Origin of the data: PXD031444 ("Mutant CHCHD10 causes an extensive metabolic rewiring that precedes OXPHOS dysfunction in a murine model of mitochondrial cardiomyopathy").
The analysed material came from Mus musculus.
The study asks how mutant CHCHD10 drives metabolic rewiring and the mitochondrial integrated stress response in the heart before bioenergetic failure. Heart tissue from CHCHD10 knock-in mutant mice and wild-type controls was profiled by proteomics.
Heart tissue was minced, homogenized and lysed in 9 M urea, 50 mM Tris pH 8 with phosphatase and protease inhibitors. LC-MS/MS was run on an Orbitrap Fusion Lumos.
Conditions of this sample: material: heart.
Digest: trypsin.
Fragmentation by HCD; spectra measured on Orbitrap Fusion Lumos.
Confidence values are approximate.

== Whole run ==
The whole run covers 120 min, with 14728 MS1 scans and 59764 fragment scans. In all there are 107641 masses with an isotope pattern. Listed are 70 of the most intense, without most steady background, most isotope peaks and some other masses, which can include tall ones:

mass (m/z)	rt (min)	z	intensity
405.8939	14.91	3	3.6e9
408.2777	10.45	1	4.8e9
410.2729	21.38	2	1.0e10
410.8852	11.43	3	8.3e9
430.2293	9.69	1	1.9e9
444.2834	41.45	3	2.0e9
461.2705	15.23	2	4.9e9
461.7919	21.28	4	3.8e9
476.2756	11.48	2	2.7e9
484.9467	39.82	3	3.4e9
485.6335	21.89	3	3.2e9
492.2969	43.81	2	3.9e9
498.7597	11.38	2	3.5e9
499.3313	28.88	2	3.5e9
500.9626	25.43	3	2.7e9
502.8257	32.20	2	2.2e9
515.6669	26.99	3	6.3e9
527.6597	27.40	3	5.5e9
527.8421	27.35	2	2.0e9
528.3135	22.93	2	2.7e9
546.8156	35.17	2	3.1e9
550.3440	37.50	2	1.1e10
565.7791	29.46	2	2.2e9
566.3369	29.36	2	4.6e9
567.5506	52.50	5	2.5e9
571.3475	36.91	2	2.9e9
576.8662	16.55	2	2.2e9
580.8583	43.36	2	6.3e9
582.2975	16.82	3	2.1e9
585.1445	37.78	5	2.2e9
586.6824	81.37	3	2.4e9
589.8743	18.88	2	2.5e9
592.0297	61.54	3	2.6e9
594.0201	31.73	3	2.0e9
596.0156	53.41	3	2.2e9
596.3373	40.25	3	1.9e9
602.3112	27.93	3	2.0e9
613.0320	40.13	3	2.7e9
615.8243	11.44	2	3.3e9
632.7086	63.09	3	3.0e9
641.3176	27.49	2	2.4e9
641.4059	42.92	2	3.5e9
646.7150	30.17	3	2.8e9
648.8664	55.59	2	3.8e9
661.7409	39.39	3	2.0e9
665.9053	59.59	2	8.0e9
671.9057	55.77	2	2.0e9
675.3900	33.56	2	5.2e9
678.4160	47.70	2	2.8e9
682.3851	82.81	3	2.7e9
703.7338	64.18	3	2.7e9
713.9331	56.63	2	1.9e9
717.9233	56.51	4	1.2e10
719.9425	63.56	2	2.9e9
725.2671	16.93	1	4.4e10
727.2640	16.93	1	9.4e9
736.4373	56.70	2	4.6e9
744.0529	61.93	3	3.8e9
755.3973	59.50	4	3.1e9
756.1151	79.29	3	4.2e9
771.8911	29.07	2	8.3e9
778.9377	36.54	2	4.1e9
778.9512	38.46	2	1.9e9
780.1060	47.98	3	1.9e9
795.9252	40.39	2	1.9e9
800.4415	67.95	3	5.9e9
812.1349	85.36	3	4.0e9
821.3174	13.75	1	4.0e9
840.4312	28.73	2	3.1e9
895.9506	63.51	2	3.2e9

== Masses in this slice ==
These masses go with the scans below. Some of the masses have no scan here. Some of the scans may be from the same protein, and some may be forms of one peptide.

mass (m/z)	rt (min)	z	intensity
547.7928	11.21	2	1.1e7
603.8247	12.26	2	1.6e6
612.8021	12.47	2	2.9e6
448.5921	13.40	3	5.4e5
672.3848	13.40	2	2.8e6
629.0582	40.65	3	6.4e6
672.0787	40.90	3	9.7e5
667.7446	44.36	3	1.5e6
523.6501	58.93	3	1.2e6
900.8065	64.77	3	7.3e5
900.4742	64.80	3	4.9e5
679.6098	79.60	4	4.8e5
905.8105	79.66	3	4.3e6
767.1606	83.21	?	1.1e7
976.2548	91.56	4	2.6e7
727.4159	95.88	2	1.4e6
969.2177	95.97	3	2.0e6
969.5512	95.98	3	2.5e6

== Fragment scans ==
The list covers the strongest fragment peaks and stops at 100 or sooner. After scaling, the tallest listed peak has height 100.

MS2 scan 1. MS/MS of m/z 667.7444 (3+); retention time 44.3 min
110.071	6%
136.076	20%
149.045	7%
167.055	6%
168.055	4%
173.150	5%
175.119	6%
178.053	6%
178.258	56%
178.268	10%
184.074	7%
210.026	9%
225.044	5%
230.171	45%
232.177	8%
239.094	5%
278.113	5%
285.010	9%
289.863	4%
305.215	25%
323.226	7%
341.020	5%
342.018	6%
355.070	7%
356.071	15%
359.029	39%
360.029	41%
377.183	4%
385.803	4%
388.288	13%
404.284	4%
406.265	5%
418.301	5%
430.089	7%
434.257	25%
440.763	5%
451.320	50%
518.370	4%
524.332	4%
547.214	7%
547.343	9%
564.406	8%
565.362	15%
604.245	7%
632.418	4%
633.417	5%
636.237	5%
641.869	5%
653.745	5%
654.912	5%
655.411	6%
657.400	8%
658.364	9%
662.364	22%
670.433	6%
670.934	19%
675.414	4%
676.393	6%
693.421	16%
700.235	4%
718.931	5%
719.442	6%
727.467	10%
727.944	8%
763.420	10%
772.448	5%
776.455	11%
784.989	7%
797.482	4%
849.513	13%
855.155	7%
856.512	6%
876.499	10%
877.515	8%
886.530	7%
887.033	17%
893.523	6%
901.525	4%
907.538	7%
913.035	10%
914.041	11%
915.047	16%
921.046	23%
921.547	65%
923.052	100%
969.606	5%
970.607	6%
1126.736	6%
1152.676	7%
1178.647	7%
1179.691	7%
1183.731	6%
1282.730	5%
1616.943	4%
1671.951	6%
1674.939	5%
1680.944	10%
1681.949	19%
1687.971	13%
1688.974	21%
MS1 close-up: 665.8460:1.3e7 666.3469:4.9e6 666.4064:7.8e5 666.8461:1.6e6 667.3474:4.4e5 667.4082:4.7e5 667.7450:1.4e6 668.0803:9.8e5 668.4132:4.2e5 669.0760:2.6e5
Proposed peptide: (tmtpro)-EIDTLK(tmtpro)QNK(tmtpro) (high, 99%)
Protein: Guanylate-binding protein 2 (Gbp2, Q9Z0E6)
Ion assignments: 451.320 = y1 | 565.362 = y2 | 693.421 = y3 | 670.433 = y6^2 | 727.944 = y7^2 | 434.257 = b1 | 547.343 = b2 | 662.364 = b3 | 763.420 = b4 | 876.499 = b5 | 654.912 = b6^2 | 718.931 = b7^2 | 675.414 = y3-H2O | 676.393 = y3-NH3 | 406.265 = a1 | 305.215 = intact tag | 655.411 = b6^2 M+1

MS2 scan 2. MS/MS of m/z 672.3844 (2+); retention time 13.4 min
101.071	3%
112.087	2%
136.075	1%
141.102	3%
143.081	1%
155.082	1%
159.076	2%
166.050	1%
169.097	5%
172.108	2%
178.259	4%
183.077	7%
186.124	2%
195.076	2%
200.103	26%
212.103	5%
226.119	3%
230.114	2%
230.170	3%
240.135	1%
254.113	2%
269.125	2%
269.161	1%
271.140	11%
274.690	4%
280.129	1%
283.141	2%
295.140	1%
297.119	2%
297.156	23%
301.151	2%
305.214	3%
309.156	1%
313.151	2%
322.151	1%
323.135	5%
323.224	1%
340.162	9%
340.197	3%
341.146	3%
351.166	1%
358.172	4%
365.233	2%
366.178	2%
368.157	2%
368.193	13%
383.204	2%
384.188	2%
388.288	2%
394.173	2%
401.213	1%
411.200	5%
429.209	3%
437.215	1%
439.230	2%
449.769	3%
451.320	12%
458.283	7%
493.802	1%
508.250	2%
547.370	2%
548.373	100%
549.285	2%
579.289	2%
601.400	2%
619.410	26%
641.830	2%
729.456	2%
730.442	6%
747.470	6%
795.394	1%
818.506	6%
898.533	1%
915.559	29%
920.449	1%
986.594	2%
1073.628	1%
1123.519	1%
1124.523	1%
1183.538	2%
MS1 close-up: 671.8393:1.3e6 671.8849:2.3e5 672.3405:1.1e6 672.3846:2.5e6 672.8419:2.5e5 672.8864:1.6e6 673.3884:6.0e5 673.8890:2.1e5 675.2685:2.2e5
Proposed peptide: AQASAPAQAPK(tmtpro) (high, 99%)
Protein: Large ribosomal subunit protein eL29 (Rpl29, P47915)
Ion assignments: 451.320 = y1 | 548.373 = y2 | 619.410 = y3 | 747.470 = y4 | 818.506 = y5 | 915.559 = y6 | 458.283 = y6^2 | 986.594 = y7 | 493.802 = y7^2 | 1073.628 = y8 | 200.103 = b2 | 271.140 = b3 | 358.172 = b4 | 429.209 = b5 | 601.400 = y3-H2O | 729.456 = y4-H2O | 730.442 = y4-NH3 | 898.533 = y6-NH3 | 449.769 = y6-NH3^2 | 183.077 = b2-NH3 | 254.113 = b3-NH3 | 340.162 = b4-H2O | 341.146 = b4-NH3 | 411.200 = b5-H2O | 508.250 = b6-H2O | 579.289 = b7-H2O | 172.108 = a2 | 401.213 = a5 | 141.102 = AP-CO internal | 159.076 = AS internal | 169.097 = AP internal | 212.103 = ASA-H2O internal | 230.114 = ASA internal | 240.135 = APA internal | 297.156 = PAQ internal | 368.193 = APAQ internal | 101.071 = imm(Q) | 305.214 = intact tag

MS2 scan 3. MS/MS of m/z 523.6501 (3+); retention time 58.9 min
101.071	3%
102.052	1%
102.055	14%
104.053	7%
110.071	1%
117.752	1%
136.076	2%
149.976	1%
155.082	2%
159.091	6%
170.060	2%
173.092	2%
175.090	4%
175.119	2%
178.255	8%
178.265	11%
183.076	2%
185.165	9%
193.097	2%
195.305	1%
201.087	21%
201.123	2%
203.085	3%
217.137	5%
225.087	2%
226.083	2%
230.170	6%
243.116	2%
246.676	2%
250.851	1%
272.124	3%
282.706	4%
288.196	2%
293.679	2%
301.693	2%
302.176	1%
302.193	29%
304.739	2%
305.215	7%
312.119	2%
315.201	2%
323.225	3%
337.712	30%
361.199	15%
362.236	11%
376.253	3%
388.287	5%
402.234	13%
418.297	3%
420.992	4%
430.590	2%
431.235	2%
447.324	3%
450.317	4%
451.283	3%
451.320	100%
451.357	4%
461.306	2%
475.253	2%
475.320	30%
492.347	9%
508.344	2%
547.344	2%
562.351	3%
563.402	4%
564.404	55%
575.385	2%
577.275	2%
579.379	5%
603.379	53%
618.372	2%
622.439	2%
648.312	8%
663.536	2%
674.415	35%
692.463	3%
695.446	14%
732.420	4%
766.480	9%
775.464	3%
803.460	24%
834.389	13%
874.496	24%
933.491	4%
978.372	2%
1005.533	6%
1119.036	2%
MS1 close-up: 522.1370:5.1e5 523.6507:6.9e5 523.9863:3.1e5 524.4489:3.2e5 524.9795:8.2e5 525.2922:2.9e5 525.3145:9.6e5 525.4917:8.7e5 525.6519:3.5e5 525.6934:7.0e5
Proposed peptide: (tmtpro)-GLQAEAMLK(tmtpro) (high, 99%)
Protein: Guanylate-binding protein 2 (Gbp2, Q9Z0E6)
Ion assignments: 451.320 = y1 | 564.404 = y2 | 282.706 = y2^2 | 695.446 = y3 | 766.480 = y4 | 362.236 = b1 | 475.320 = b2 | 603.379 = b3 | 674.415 = b4 | 803.460 = b5 | 874.496 = b6 | 1005.533 = b7 | 447.324 = a2 | 575.385 = a3 | 775.464 = a5 | 173.092 = AE-CO internal | 175.090 = AM-CO internal | 183.076 = AE-H2O internal | 201.087 = AE internal | 203.085 = AM internal | 272.124 = AEA internal | 101.071 = imm(Q) | 102.055 = imm(E) | 104.053 = imm(M) | 305.215 = intact tag

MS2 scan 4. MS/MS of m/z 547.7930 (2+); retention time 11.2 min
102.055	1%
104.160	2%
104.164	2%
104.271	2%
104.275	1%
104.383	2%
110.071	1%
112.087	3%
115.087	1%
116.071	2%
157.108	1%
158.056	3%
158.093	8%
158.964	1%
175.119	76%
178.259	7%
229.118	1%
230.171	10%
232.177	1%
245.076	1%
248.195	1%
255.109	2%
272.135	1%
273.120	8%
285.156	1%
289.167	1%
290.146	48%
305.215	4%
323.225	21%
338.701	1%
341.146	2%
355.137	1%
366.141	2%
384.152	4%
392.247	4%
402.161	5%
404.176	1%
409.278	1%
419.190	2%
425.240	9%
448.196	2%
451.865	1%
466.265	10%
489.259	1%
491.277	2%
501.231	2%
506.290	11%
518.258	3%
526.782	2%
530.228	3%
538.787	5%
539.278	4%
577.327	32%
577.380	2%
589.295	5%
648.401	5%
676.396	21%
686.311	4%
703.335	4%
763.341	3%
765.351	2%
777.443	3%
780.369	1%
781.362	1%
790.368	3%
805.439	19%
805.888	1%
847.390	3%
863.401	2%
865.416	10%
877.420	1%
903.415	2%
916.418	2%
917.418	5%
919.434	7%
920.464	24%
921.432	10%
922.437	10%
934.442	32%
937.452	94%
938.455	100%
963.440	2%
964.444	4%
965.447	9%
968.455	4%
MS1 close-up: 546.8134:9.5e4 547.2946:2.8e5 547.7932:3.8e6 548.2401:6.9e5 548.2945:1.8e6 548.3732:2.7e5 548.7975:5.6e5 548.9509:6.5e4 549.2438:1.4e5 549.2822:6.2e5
Proposed peptide: (tmtpro)-SNAVEDR (high, 99%)
Protein: CUGBP Elav-like family member 2 (Celf2, Q9Z0H4)
Ion assignments: 175.119 = y1 | 290.146 = y2 | 419.190 = y3 | 518.258 = y4 | 589.295 = y5 | 703.335 = y6 | 392.247 = b1 | 506.290 = b2 | 577.327 = b3 | 676.396 = b4 | 805.439 = b5 | 920.464 = b6 | 157.108 = y1-H2O | 158.093 = y1-NH3 | 272.135 = y2-H2O | 273.120 = y2-NH3 | 402.161 = y3-NH3 | 501.231 = y4-NH3 | 686.311 = y6-NH3 | 489.259 = b2-NH3 | 648.401 = a4 | 777.443 = a5 | 538.787 = precursor-H2O^2 | 539.278 = precursor-NH3^2 | 285.156 = NAV internal | 102.055 = imm(E) | 112.087 = imm(R-NH3) | 305.215 = intact tag

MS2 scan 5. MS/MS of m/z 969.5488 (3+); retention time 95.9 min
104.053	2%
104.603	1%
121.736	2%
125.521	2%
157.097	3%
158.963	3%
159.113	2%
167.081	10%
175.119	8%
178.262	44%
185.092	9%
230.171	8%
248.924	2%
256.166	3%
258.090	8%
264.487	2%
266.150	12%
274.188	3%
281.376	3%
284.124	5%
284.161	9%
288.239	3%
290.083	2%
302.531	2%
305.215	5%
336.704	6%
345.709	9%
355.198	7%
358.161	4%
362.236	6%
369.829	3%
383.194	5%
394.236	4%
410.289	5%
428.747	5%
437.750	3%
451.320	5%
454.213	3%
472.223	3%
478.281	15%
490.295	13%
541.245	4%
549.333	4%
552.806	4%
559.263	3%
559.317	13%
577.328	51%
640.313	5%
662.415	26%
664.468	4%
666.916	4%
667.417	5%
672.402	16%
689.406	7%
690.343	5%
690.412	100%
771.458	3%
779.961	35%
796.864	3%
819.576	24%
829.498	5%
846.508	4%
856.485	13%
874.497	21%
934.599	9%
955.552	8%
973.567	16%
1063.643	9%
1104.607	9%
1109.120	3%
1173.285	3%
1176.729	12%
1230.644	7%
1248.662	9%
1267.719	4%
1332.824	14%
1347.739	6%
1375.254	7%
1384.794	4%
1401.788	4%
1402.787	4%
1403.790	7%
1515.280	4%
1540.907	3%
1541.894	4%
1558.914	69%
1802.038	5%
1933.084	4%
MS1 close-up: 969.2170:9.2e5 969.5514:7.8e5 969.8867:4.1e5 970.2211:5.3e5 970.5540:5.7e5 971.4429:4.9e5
Proposed peptide: (tmtpro)-GQSLPSVMGSVPEGVLEDIK(tmtpro)VR isolated at M+1 (high, 99%)
Protein: Actin-related protein 10 (Actr10, Q9QZB7)
Ion assignments: 175.119 = y1 | 274.188 = y2 | 819.576 = y4 | 410.289 = y4^2 | 934.599 = y5 | 1063.643 = y6 | 1176.729 = y7 | 1332.824 = y9 | 666.916 = y9^2 | 1558.914 = y11 | 779.961 = y11^2 | 829.498 = y12^2 | 1802.038 = y14 | 1933.084 = y15 | 362.236 = b1 | 490.295 = b2 | 577.328 = b3 | 690.412 = b4 | 874.497 = b6 | 973.567 = b7 | 1104.607 = b8 | 1248.662 = b10 | 1347.739 = b11 | 1540.907 = y11-H2O | 1541.894 = y11-NH3 | 559.317 = b3-H2O | 672.402 = b4-H2O | 856.485 = b6-H2O | 955.552 = b7-H2O | 1230.644 = b10-H2O | 549.333 = a3 | 662.415 = a4 | 846.508 = a6 | 157.097 = GV internal | 167.081 = PS-H2O internal | 185.092 = PS internal | 266.150 = PSV-H2O internal | 284.124 = PEG internal | 284.161 = PSV internal | 358.161 = LED internal | 383.194 = VPEG internal | 472.223 = PSVMG internal | 104.053 = imm(M) | 305.215 = intact tag | 667.417 = y9^2 M+1

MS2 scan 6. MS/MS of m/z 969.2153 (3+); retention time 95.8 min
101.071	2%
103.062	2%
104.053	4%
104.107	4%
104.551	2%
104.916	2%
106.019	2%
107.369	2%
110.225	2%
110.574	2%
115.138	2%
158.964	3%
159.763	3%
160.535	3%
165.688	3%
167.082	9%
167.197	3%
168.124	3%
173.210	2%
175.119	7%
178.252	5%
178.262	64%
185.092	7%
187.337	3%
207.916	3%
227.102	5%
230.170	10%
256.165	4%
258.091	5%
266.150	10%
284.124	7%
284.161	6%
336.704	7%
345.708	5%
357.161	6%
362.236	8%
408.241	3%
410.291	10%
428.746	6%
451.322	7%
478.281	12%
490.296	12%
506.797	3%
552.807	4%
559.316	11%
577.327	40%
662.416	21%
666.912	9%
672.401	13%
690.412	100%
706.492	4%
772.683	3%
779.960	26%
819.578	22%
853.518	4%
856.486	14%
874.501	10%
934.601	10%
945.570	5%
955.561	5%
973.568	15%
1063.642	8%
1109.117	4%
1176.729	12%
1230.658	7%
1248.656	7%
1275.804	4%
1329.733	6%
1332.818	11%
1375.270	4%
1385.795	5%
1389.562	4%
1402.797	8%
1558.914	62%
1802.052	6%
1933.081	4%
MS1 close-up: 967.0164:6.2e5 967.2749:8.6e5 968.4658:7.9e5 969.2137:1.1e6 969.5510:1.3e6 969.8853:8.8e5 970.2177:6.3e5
Proposed peptide: (tmtpro)-GQSLPSVMGSVPEGVLEDIK(tmtpro)VR (high, 99%)
Protein: Actin-related protein 10 (Actr10, Q9QZB7)
Ion assignments: 175.119 = y1 | 706.492 = y3 | 819.578 = y4 | 410.291 = y4^2 | 934.601 = y5 | 1063.642 = y6 | 1176.729 = y7 | 1275.804 = y8 | 1332.818 = y9 | 666.912 = y9^2 | 1558.914 = y11 | 779.960 = y11^2 | 1802.052 = y14 | 1933.081 = y15 | 362.236 = b1 | 490.296 = b2 | 577.327 = b3 | 690.412 = b4 | 874.501 = b6 | 973.568 = b7 | 1248.656 = b10 | 559.316 = b3-H2O | 672.401 = b4-H2O | 856.486 = b6-H2O | 955.561 = b7-H2O | 1230.658 = b10-H2O | 662.416 = a4 | 945.570 = a7 | 167.082 = PS-H2O internal | 185.092 = PS internal | 227.102 = PE internal | 266.150 = PSV-H2O internal | 284.124 = PEG internal | 284.161 = PSV internal | 101.071 = imm(Q) | 104.053 = imm(M)

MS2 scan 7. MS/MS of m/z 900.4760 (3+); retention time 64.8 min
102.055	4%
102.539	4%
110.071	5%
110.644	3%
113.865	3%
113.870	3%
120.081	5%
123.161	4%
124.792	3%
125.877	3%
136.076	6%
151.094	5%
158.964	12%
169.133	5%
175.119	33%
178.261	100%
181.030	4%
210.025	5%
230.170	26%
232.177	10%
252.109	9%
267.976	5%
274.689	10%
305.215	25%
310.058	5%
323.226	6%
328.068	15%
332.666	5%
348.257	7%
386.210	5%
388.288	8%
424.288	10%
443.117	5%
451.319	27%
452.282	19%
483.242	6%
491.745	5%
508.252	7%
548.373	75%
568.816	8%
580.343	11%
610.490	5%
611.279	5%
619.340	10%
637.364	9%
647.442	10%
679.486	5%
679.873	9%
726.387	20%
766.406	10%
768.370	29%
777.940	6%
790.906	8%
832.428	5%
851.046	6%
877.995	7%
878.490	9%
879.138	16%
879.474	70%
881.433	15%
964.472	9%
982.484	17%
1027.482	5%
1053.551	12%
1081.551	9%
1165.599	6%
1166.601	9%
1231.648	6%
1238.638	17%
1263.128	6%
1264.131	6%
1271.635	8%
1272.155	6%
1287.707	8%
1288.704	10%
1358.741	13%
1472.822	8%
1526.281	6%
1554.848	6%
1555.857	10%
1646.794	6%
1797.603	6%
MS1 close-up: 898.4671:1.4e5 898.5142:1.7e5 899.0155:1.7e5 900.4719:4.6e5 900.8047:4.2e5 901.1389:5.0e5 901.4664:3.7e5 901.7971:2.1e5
Proposed peptide: (tmtpro)-FQGEDTVM(ox)IASK(tmtpro)PYAFDR (high, 99%)
Protein: Kinesin-1 heavy chain (Kif5b, Q61768)
Ion assignments: 175.119 = y1 | 508.252 = y4 | 768.370 = y6 | 1287.707 = y8 | 1358.741 = y9 | 679.873 = y9^2 | 452.282 = b1 | 580.343 = b2 | 637.364 = b3 | 766.406 = b4 | 881.433 = b5 | 982.484 = b6 | 1081.551 = b7 | 964.472 = b6-H2O | 424.288 = a1 | 1053.551 = a7 | 879.138 = precursor-CH4SO^3 | 102.055 = imm(E) | 120.081 = imm(F) | 136.076 = imm(Y) | 305.215 = intact tag | 1288.704 = y8 M+1

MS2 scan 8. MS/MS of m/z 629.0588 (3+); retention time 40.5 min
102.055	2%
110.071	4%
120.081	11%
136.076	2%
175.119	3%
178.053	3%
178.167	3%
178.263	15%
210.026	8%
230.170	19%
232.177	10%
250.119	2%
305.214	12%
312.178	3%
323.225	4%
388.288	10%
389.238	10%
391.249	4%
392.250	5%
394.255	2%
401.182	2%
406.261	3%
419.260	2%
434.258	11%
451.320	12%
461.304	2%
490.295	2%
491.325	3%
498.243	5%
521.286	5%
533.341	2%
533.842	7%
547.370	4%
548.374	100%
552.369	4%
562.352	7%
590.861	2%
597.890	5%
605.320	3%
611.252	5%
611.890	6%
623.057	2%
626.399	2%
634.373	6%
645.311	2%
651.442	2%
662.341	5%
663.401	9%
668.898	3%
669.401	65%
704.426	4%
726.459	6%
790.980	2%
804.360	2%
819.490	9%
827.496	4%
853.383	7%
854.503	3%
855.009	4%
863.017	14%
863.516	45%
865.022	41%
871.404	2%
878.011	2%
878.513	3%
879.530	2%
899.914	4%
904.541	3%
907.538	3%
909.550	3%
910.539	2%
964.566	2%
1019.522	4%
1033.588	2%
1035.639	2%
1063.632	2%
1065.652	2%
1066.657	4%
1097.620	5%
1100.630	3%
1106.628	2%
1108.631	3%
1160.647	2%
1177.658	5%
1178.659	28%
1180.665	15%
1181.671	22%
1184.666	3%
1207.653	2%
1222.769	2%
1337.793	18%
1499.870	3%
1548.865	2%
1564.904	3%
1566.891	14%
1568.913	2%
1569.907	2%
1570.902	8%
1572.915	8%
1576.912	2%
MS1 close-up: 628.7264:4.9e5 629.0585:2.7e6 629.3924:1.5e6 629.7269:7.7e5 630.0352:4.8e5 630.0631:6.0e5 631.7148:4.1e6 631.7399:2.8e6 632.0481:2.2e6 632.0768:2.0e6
Proposed peptide: (tmtpro)-ESLK(tmtpro)GVDPK(tmtpro) (high, 99%)
Protein: Large ribosomal subunit protein eL29 (Rpl29, P47915)
Ion assignments: 451.320 = y1 | 548.374 = y2 | 663.401 = y3 | 819.490 = y5 | 626.399 = y6^2 | 726.459 = y8^2 | 434.258 = b1 | 521.286 = b2 | 634.373 = b3 | 533.842 = b4^2 | 562.352 = b5^2 | 1222.769 = b6 | 611.890 = b6^2 | 1337.793 = b7 | 669.401 = b7^2 | 406.261 = a1 | 623.057 = precursor-H2O^3 | 704.426 = K(tmtpro)GVD internal | 102.055 = imm(E) | 305.214 = intact tag

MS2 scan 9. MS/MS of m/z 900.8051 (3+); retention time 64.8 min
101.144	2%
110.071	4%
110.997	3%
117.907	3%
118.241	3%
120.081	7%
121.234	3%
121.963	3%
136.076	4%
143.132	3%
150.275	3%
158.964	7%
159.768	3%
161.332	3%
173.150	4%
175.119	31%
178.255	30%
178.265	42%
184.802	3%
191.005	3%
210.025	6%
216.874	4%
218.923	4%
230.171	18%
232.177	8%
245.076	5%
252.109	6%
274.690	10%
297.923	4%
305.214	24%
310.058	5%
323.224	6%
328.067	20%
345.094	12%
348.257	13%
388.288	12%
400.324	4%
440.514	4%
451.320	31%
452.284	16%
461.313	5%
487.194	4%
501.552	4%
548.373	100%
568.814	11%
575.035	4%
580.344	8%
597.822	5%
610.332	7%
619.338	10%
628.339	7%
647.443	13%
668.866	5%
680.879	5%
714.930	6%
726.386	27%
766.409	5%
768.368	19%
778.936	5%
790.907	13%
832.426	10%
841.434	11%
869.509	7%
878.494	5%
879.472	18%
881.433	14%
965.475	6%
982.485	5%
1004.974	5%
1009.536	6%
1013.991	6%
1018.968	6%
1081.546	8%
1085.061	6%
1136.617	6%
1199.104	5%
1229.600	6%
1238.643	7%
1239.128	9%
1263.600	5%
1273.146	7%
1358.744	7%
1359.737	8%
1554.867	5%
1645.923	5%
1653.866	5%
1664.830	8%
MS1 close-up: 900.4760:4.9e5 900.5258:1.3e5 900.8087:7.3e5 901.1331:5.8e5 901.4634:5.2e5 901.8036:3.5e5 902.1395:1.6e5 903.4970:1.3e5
Proposed peptide: (tmtpro)-FQGEDTVM(ox)IASK(tmtpro)PYAFDR isolated at M+1 (fairly high, 90%)
Protein: Kinesin-1 heavy chain (Kif5b, Q61768)
Ion assignments: 175.119 = y1 | 768.368 = y6 | 1358.744 = y9 | 452.284 = b1 | 580.344 = b2 | 766.409 = b4 | 881.433 = b5 | 982.485 = b6 | 1081.546 = b7 | 1554.867 = y11-CH4SO | 120.081 = imm(F) | 136.076 = imm(Y) | 305.214 = intact tag | 1359.737 = y9 M+1

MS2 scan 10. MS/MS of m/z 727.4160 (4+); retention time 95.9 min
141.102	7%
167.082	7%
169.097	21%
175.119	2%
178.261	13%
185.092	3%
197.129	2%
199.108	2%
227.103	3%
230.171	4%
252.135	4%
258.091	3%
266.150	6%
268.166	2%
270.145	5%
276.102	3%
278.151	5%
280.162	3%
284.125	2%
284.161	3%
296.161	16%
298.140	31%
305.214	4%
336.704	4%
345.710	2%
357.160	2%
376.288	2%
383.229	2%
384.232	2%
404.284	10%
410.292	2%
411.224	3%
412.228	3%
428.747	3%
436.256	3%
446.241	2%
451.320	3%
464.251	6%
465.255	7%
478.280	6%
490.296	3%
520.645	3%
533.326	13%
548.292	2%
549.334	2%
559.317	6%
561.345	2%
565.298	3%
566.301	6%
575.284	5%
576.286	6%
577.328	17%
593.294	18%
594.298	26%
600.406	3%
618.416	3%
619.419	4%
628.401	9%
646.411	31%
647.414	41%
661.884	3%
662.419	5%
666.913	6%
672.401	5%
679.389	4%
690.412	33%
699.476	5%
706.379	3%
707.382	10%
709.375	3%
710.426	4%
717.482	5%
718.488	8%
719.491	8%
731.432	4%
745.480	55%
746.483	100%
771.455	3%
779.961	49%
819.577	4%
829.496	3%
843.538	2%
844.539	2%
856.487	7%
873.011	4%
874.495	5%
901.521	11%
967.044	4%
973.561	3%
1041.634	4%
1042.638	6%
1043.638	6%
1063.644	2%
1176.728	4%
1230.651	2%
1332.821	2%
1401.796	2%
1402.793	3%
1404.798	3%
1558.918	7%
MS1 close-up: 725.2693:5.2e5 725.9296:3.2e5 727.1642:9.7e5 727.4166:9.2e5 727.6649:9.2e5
Proposed peptide: (tmtpro)-GQSLPSVMGSVPEGVLEDIK(tmtpro)VR isolated at M+1 (high, 99%)
Protein: Actin-related protein 10 (Actr10, Q9QZB7)
Ion assignments: 175.119 = y1 | 819.577 = y4 | 410.292 = y4^2 | 1063.644 = y6 | 1176.728 = y7 | 1332.821 = y9 | 666.913 = y9^2 | 731.432 = y10^2 | 1558.918 = y11 | 779.961 = y11^2 | 829.496 = y12^2 | 873.011 = y13^2 | 901.521 = y14^2 | 967.044 = y15^2 | 490.296 = b2 | 577.328 = b3 | 690.412 = b4 | 874.495 = b6 | 973.561 = b7 | 771.455 = y11-NH3^2 | 559.317 = b3-H2O | 672.401 = b4-H2O | 856.487 = b6-H2O | 1230.651 = b10-H2O | 549.334 = a3 | 662.419 = a4 | 258.091 = MGS-H2O internal | 266.150 = PSV-H2O internal | 276.102 = MGS internal | 284.125 = PEG internal | 284.161 = PSV internal | 305.214 = intact tag

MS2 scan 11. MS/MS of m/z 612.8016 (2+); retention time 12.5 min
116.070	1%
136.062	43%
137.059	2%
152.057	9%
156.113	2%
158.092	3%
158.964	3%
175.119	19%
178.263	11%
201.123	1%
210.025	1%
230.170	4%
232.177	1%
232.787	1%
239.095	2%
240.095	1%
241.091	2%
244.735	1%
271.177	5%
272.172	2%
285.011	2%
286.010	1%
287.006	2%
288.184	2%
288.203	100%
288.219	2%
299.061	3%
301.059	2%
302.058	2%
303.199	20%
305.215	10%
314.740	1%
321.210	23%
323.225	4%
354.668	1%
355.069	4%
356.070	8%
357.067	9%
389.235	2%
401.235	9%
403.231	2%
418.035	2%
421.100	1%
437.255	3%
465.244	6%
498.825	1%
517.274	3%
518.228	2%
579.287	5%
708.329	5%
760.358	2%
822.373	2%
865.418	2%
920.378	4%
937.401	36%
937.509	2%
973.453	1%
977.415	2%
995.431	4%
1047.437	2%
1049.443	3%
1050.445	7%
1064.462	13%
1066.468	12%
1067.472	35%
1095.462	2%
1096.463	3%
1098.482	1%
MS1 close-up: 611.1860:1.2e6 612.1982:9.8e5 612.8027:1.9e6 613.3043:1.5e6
Proposed peptide: (tmtpro)-C(cam)NENDIR (high, 99%)
Protein: CUGBP Elav-like family member 2 (Celf2, Q9Z0H4)
Ion assignments: 175.119 = y1 | 288.203 = y2 | 403.231 = y3 | 517.274 = y4 | 760.358 = y6 | 465.244 = b1 | 579.287 = b2 | 708.329 = b3 | 822.373 = b4 | 937.401 = b5 | 158.092 = y1-NH3 | 271.177 = y2-NH3 | 920.378 = b5-NH3 | 437.255 = a1 | 305.215 = intact tag

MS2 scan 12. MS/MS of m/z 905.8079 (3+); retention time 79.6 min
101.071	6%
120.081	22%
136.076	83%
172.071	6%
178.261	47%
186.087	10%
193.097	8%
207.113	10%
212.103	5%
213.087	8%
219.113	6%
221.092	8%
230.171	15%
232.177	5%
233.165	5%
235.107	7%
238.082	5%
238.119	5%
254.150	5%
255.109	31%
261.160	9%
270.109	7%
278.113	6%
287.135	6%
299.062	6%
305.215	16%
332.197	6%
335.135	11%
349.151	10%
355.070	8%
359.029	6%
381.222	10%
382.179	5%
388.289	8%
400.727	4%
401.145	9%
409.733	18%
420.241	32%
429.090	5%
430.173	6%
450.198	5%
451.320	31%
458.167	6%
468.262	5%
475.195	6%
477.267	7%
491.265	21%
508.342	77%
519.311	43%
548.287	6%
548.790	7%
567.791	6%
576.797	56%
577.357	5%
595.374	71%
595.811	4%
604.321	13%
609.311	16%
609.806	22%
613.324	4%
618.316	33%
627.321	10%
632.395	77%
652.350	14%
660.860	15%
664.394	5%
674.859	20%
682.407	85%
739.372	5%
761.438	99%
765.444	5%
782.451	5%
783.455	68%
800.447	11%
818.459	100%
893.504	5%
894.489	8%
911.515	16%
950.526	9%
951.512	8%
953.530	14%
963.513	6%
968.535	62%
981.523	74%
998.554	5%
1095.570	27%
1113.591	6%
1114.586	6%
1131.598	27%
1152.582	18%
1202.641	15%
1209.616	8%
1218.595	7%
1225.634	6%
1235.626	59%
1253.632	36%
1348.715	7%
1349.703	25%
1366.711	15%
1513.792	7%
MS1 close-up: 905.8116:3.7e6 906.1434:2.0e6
Proposed peptide: (tmtpro)-DVLEGYNGTIFAYGQTSSGK(tmtpro) (high, 99%)
Protein: Kinesin-1 heavy chain (Kif5b, Q61768) (or a close relative)
Ion assignments: 451.320 = y1 | 508.342 = y2 | 595.374 = y3 | 682.407 = y4 | 783.455 = y5 | 911.515 = y6 | 968.535 = y7 | 1131.598 = y8 | 1202.641 = y9 | 1349.703 = y10 | 420.241 = b1 | 519.311 = b2 | 632.395 = b3 | 761.438 = b4 | 818.459 = b5 | 981.523 = b6 | 1095.570 = b7 | 1152.582 = b8 | 1253.632 = b9 | 1366.711 = b10 | 1513.792 = b11 | 664.394 = y4-H2O | 765.444 = y5-H2O | 893.504 = y6-H2O | 894.489 = y6-NH3 | 950.526 = y7-H2O | 951.512 = y7-NH3 | 1113.591 = y8-H2O | 800.447 = b5-H2O | 963.513 = b6-H2O | 1235.626 = b9-H2O | 1348.715 = b10-H2O | 953.530 = a6 | 1225.634 = a9 | 172.071 = NG internal | 186.087 = GQ internal | 193.097 = GY-CO internal | 207.113 = AY-CO internal | 219.113 = FA internal | 221.092 = GY internal | 233.165 = IF-CO internal | 235.107 = AY internal | 261.160 = IF internal | 278.113 = YN internal | 287.135 = GQT internal | 332.197 = IFA internal | 335.135 = GYN internal | 349.151 = YGQ internal | 382.179 = FAY internal | 450.198 = YGQT internal | 101.071 = imm(Q) | 120.081 = imm(F) | 136.076 = imm(Y) | 305.215 = intact tag | 1114.586 = y8-H2O M+1

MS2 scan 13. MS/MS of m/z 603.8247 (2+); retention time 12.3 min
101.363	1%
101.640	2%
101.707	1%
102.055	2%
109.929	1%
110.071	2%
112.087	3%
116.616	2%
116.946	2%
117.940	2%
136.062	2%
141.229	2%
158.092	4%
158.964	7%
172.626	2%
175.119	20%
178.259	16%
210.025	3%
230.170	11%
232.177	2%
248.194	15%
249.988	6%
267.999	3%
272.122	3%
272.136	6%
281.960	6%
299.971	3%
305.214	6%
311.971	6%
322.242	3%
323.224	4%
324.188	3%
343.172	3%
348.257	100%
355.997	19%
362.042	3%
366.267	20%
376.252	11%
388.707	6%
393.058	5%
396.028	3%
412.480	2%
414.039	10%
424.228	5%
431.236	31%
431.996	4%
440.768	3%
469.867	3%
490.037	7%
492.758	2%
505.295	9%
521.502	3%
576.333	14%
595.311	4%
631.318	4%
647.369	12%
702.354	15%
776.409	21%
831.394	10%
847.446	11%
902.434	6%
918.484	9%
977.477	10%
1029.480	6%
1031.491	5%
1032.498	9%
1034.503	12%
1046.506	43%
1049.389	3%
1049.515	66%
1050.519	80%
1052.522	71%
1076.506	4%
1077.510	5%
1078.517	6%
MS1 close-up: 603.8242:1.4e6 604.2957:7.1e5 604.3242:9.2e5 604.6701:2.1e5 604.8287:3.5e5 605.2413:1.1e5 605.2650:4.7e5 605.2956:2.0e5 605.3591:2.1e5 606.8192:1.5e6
Proposed peptide: (tmtpro)-AEAAEAANR (high, 99%)
Protein: Guanylate-binding protein 2 (Gbp2, Q9Z0E6) (or a close relative)
Ion assignments: 175.119 = y1 | 431.236 = y4 | 631.318 = y6 | 702.354 = y7 | 831.394 = y8 | 376.252 = b1 | 505.295 = b2 | 576.333 = b3 | 647.369 = b4 | 776.409 = b5 | 847.446 = b6 | 918.484 = b7 | 158.092 = y1-NH3 | 272.136 = y2-NH3 | 343.172 = y3-NH3 | 348.257 = a1 | 595.311 = precursor-NH3^2 | 272.122 = EAA internal | 102.055 = imm(E) | 112.087 = imm(R-NH3) | 305.214 = intact tag

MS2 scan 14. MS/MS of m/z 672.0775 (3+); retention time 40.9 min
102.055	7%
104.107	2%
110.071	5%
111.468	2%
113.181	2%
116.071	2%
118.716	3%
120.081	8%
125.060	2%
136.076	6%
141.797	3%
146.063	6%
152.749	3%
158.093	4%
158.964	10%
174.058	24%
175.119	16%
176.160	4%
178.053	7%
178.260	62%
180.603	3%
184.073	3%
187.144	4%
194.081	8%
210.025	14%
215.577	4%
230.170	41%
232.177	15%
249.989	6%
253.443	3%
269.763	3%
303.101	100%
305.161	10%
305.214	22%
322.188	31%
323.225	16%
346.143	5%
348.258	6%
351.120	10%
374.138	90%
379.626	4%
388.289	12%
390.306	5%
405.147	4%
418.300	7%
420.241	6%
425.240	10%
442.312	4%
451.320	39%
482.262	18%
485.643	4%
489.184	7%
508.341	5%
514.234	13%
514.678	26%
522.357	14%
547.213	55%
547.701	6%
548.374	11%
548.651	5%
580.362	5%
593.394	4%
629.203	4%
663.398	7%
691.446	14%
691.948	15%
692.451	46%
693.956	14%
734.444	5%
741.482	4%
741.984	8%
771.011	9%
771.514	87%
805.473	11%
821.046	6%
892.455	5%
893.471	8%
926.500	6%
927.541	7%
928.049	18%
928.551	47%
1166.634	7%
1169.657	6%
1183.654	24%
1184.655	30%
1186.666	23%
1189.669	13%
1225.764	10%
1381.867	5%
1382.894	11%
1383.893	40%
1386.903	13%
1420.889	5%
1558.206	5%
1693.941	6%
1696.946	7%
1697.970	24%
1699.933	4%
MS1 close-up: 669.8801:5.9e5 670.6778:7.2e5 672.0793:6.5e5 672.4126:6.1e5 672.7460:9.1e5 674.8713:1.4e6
Proposed peptide: (ac)-MEAVPEK(tmtpro)K(tmtpro)K(tmtpro) (low, 55%)
Protein: Large ribosomal subunit protein uL30 (Rpl7, P14148), if the peptide is right
Ion assignments: 451.320 = y1 | 442.312 = y2^2 | 771.514 = y5^2 | 821.046 = y6^2 | 547.701 = y6^3 | 174.058 = b1 | 303.101 = b2 | 374.138 = b3 | 146.063 = a1 | 346.143 = a3 | 102.055 = imm(E) | 305.214 = intact tag

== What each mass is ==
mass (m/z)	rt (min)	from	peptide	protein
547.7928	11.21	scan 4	(tmtpro)-SNAVEDR	Celf2
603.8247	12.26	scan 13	(tmtpro)-AEAAEAANR	Gbp2 (or a close relative)
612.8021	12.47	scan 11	(tmtpro)-C(cam)NENDIR	Celf2
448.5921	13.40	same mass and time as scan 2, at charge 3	AQASAPAQAPK(tmtpro)	Rpl29
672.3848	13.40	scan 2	AQASAPAQAPK(tmtpro)	Rpl29
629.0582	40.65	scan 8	(tmtpro)-ESLK(tmtpro)GVDPK(tmtpro)	Rpl29
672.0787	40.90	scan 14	(ac)-MEAVPEK(tmtpro)K(tmtpro)K(tmtpro) (uncertain)	Rpl7, if the peptide is right
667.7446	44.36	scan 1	(tmtpro)-EIDTLK(tmtpro)QNK(tmtpro)	Gbp2
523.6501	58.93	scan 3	(tmtpro)-GLQAEAMLK(tmtpro)	Gbp2
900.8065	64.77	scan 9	(tmtpro)-FQGEDTVM(ox)IASK(tmtpro)PYAFDR isolated at M+1	Kif5b
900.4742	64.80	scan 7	(tmtpro)-FQGEDTVM(ox)IASK(tmtpro)PYAFDR	Kif5b
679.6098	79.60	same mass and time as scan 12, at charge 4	(tmtpro)-DVLEGYNGTIFAYGQTSSGK(tmtpro)	Kif5b (or a close relative)
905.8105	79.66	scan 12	(tmtpro)-DVLEGYNGTIFAYGQTSSGK(tmtpro)	Kif5b (or a close relative)
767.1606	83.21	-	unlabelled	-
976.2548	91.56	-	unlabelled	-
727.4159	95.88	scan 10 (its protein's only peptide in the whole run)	(tmtpro)-GQSLPSVMGSVPEGVLEDIK(tmtpro)VR isolated at M+1	Actr10 (rests on one peptide)
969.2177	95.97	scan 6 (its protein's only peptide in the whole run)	(tmtpro)-GQSLPSVMGSVPEGVLEDIK(tmtpro)VR	Actr10 (rests on one peptide)
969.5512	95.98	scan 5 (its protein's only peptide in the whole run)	(tmtpro)-GQSLPSVMGSVPEGVLEDIK(tmtpro)VR isolated at M+1	Actr10 (rests on one peptide)

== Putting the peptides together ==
- Scans 1, 3 and 13: 3 peptides of Guanylate-binding protein 2 (Gbp2, Q9Z0E6). These scans cover residues 452-460, 494-502 and 573-581 of its 589 residues. 1 of the peptides could also come from a close relative.
- Scans 2 and 8: 2 peptides of Large ribosomal subunit protein eL29 (Rpl29, P47915). These scans cover residues 30-38 and 135-145 of its 160 residues.
- Scans 4 and 11: 2 peptides of CUGBP Elav-like family member 2 (Celf2, Q9Z0H4). These scans cover residues 126-132 and 143-149 of its 508 residues.
- Scans 7, 9 and 12: 2 peptides of Kinesin-1 heavy chain (Kif5b, Q61768). These scans cover residues 33-50 and 72-91 of its 963 residues. 1 of the peptides could also come from a close relative.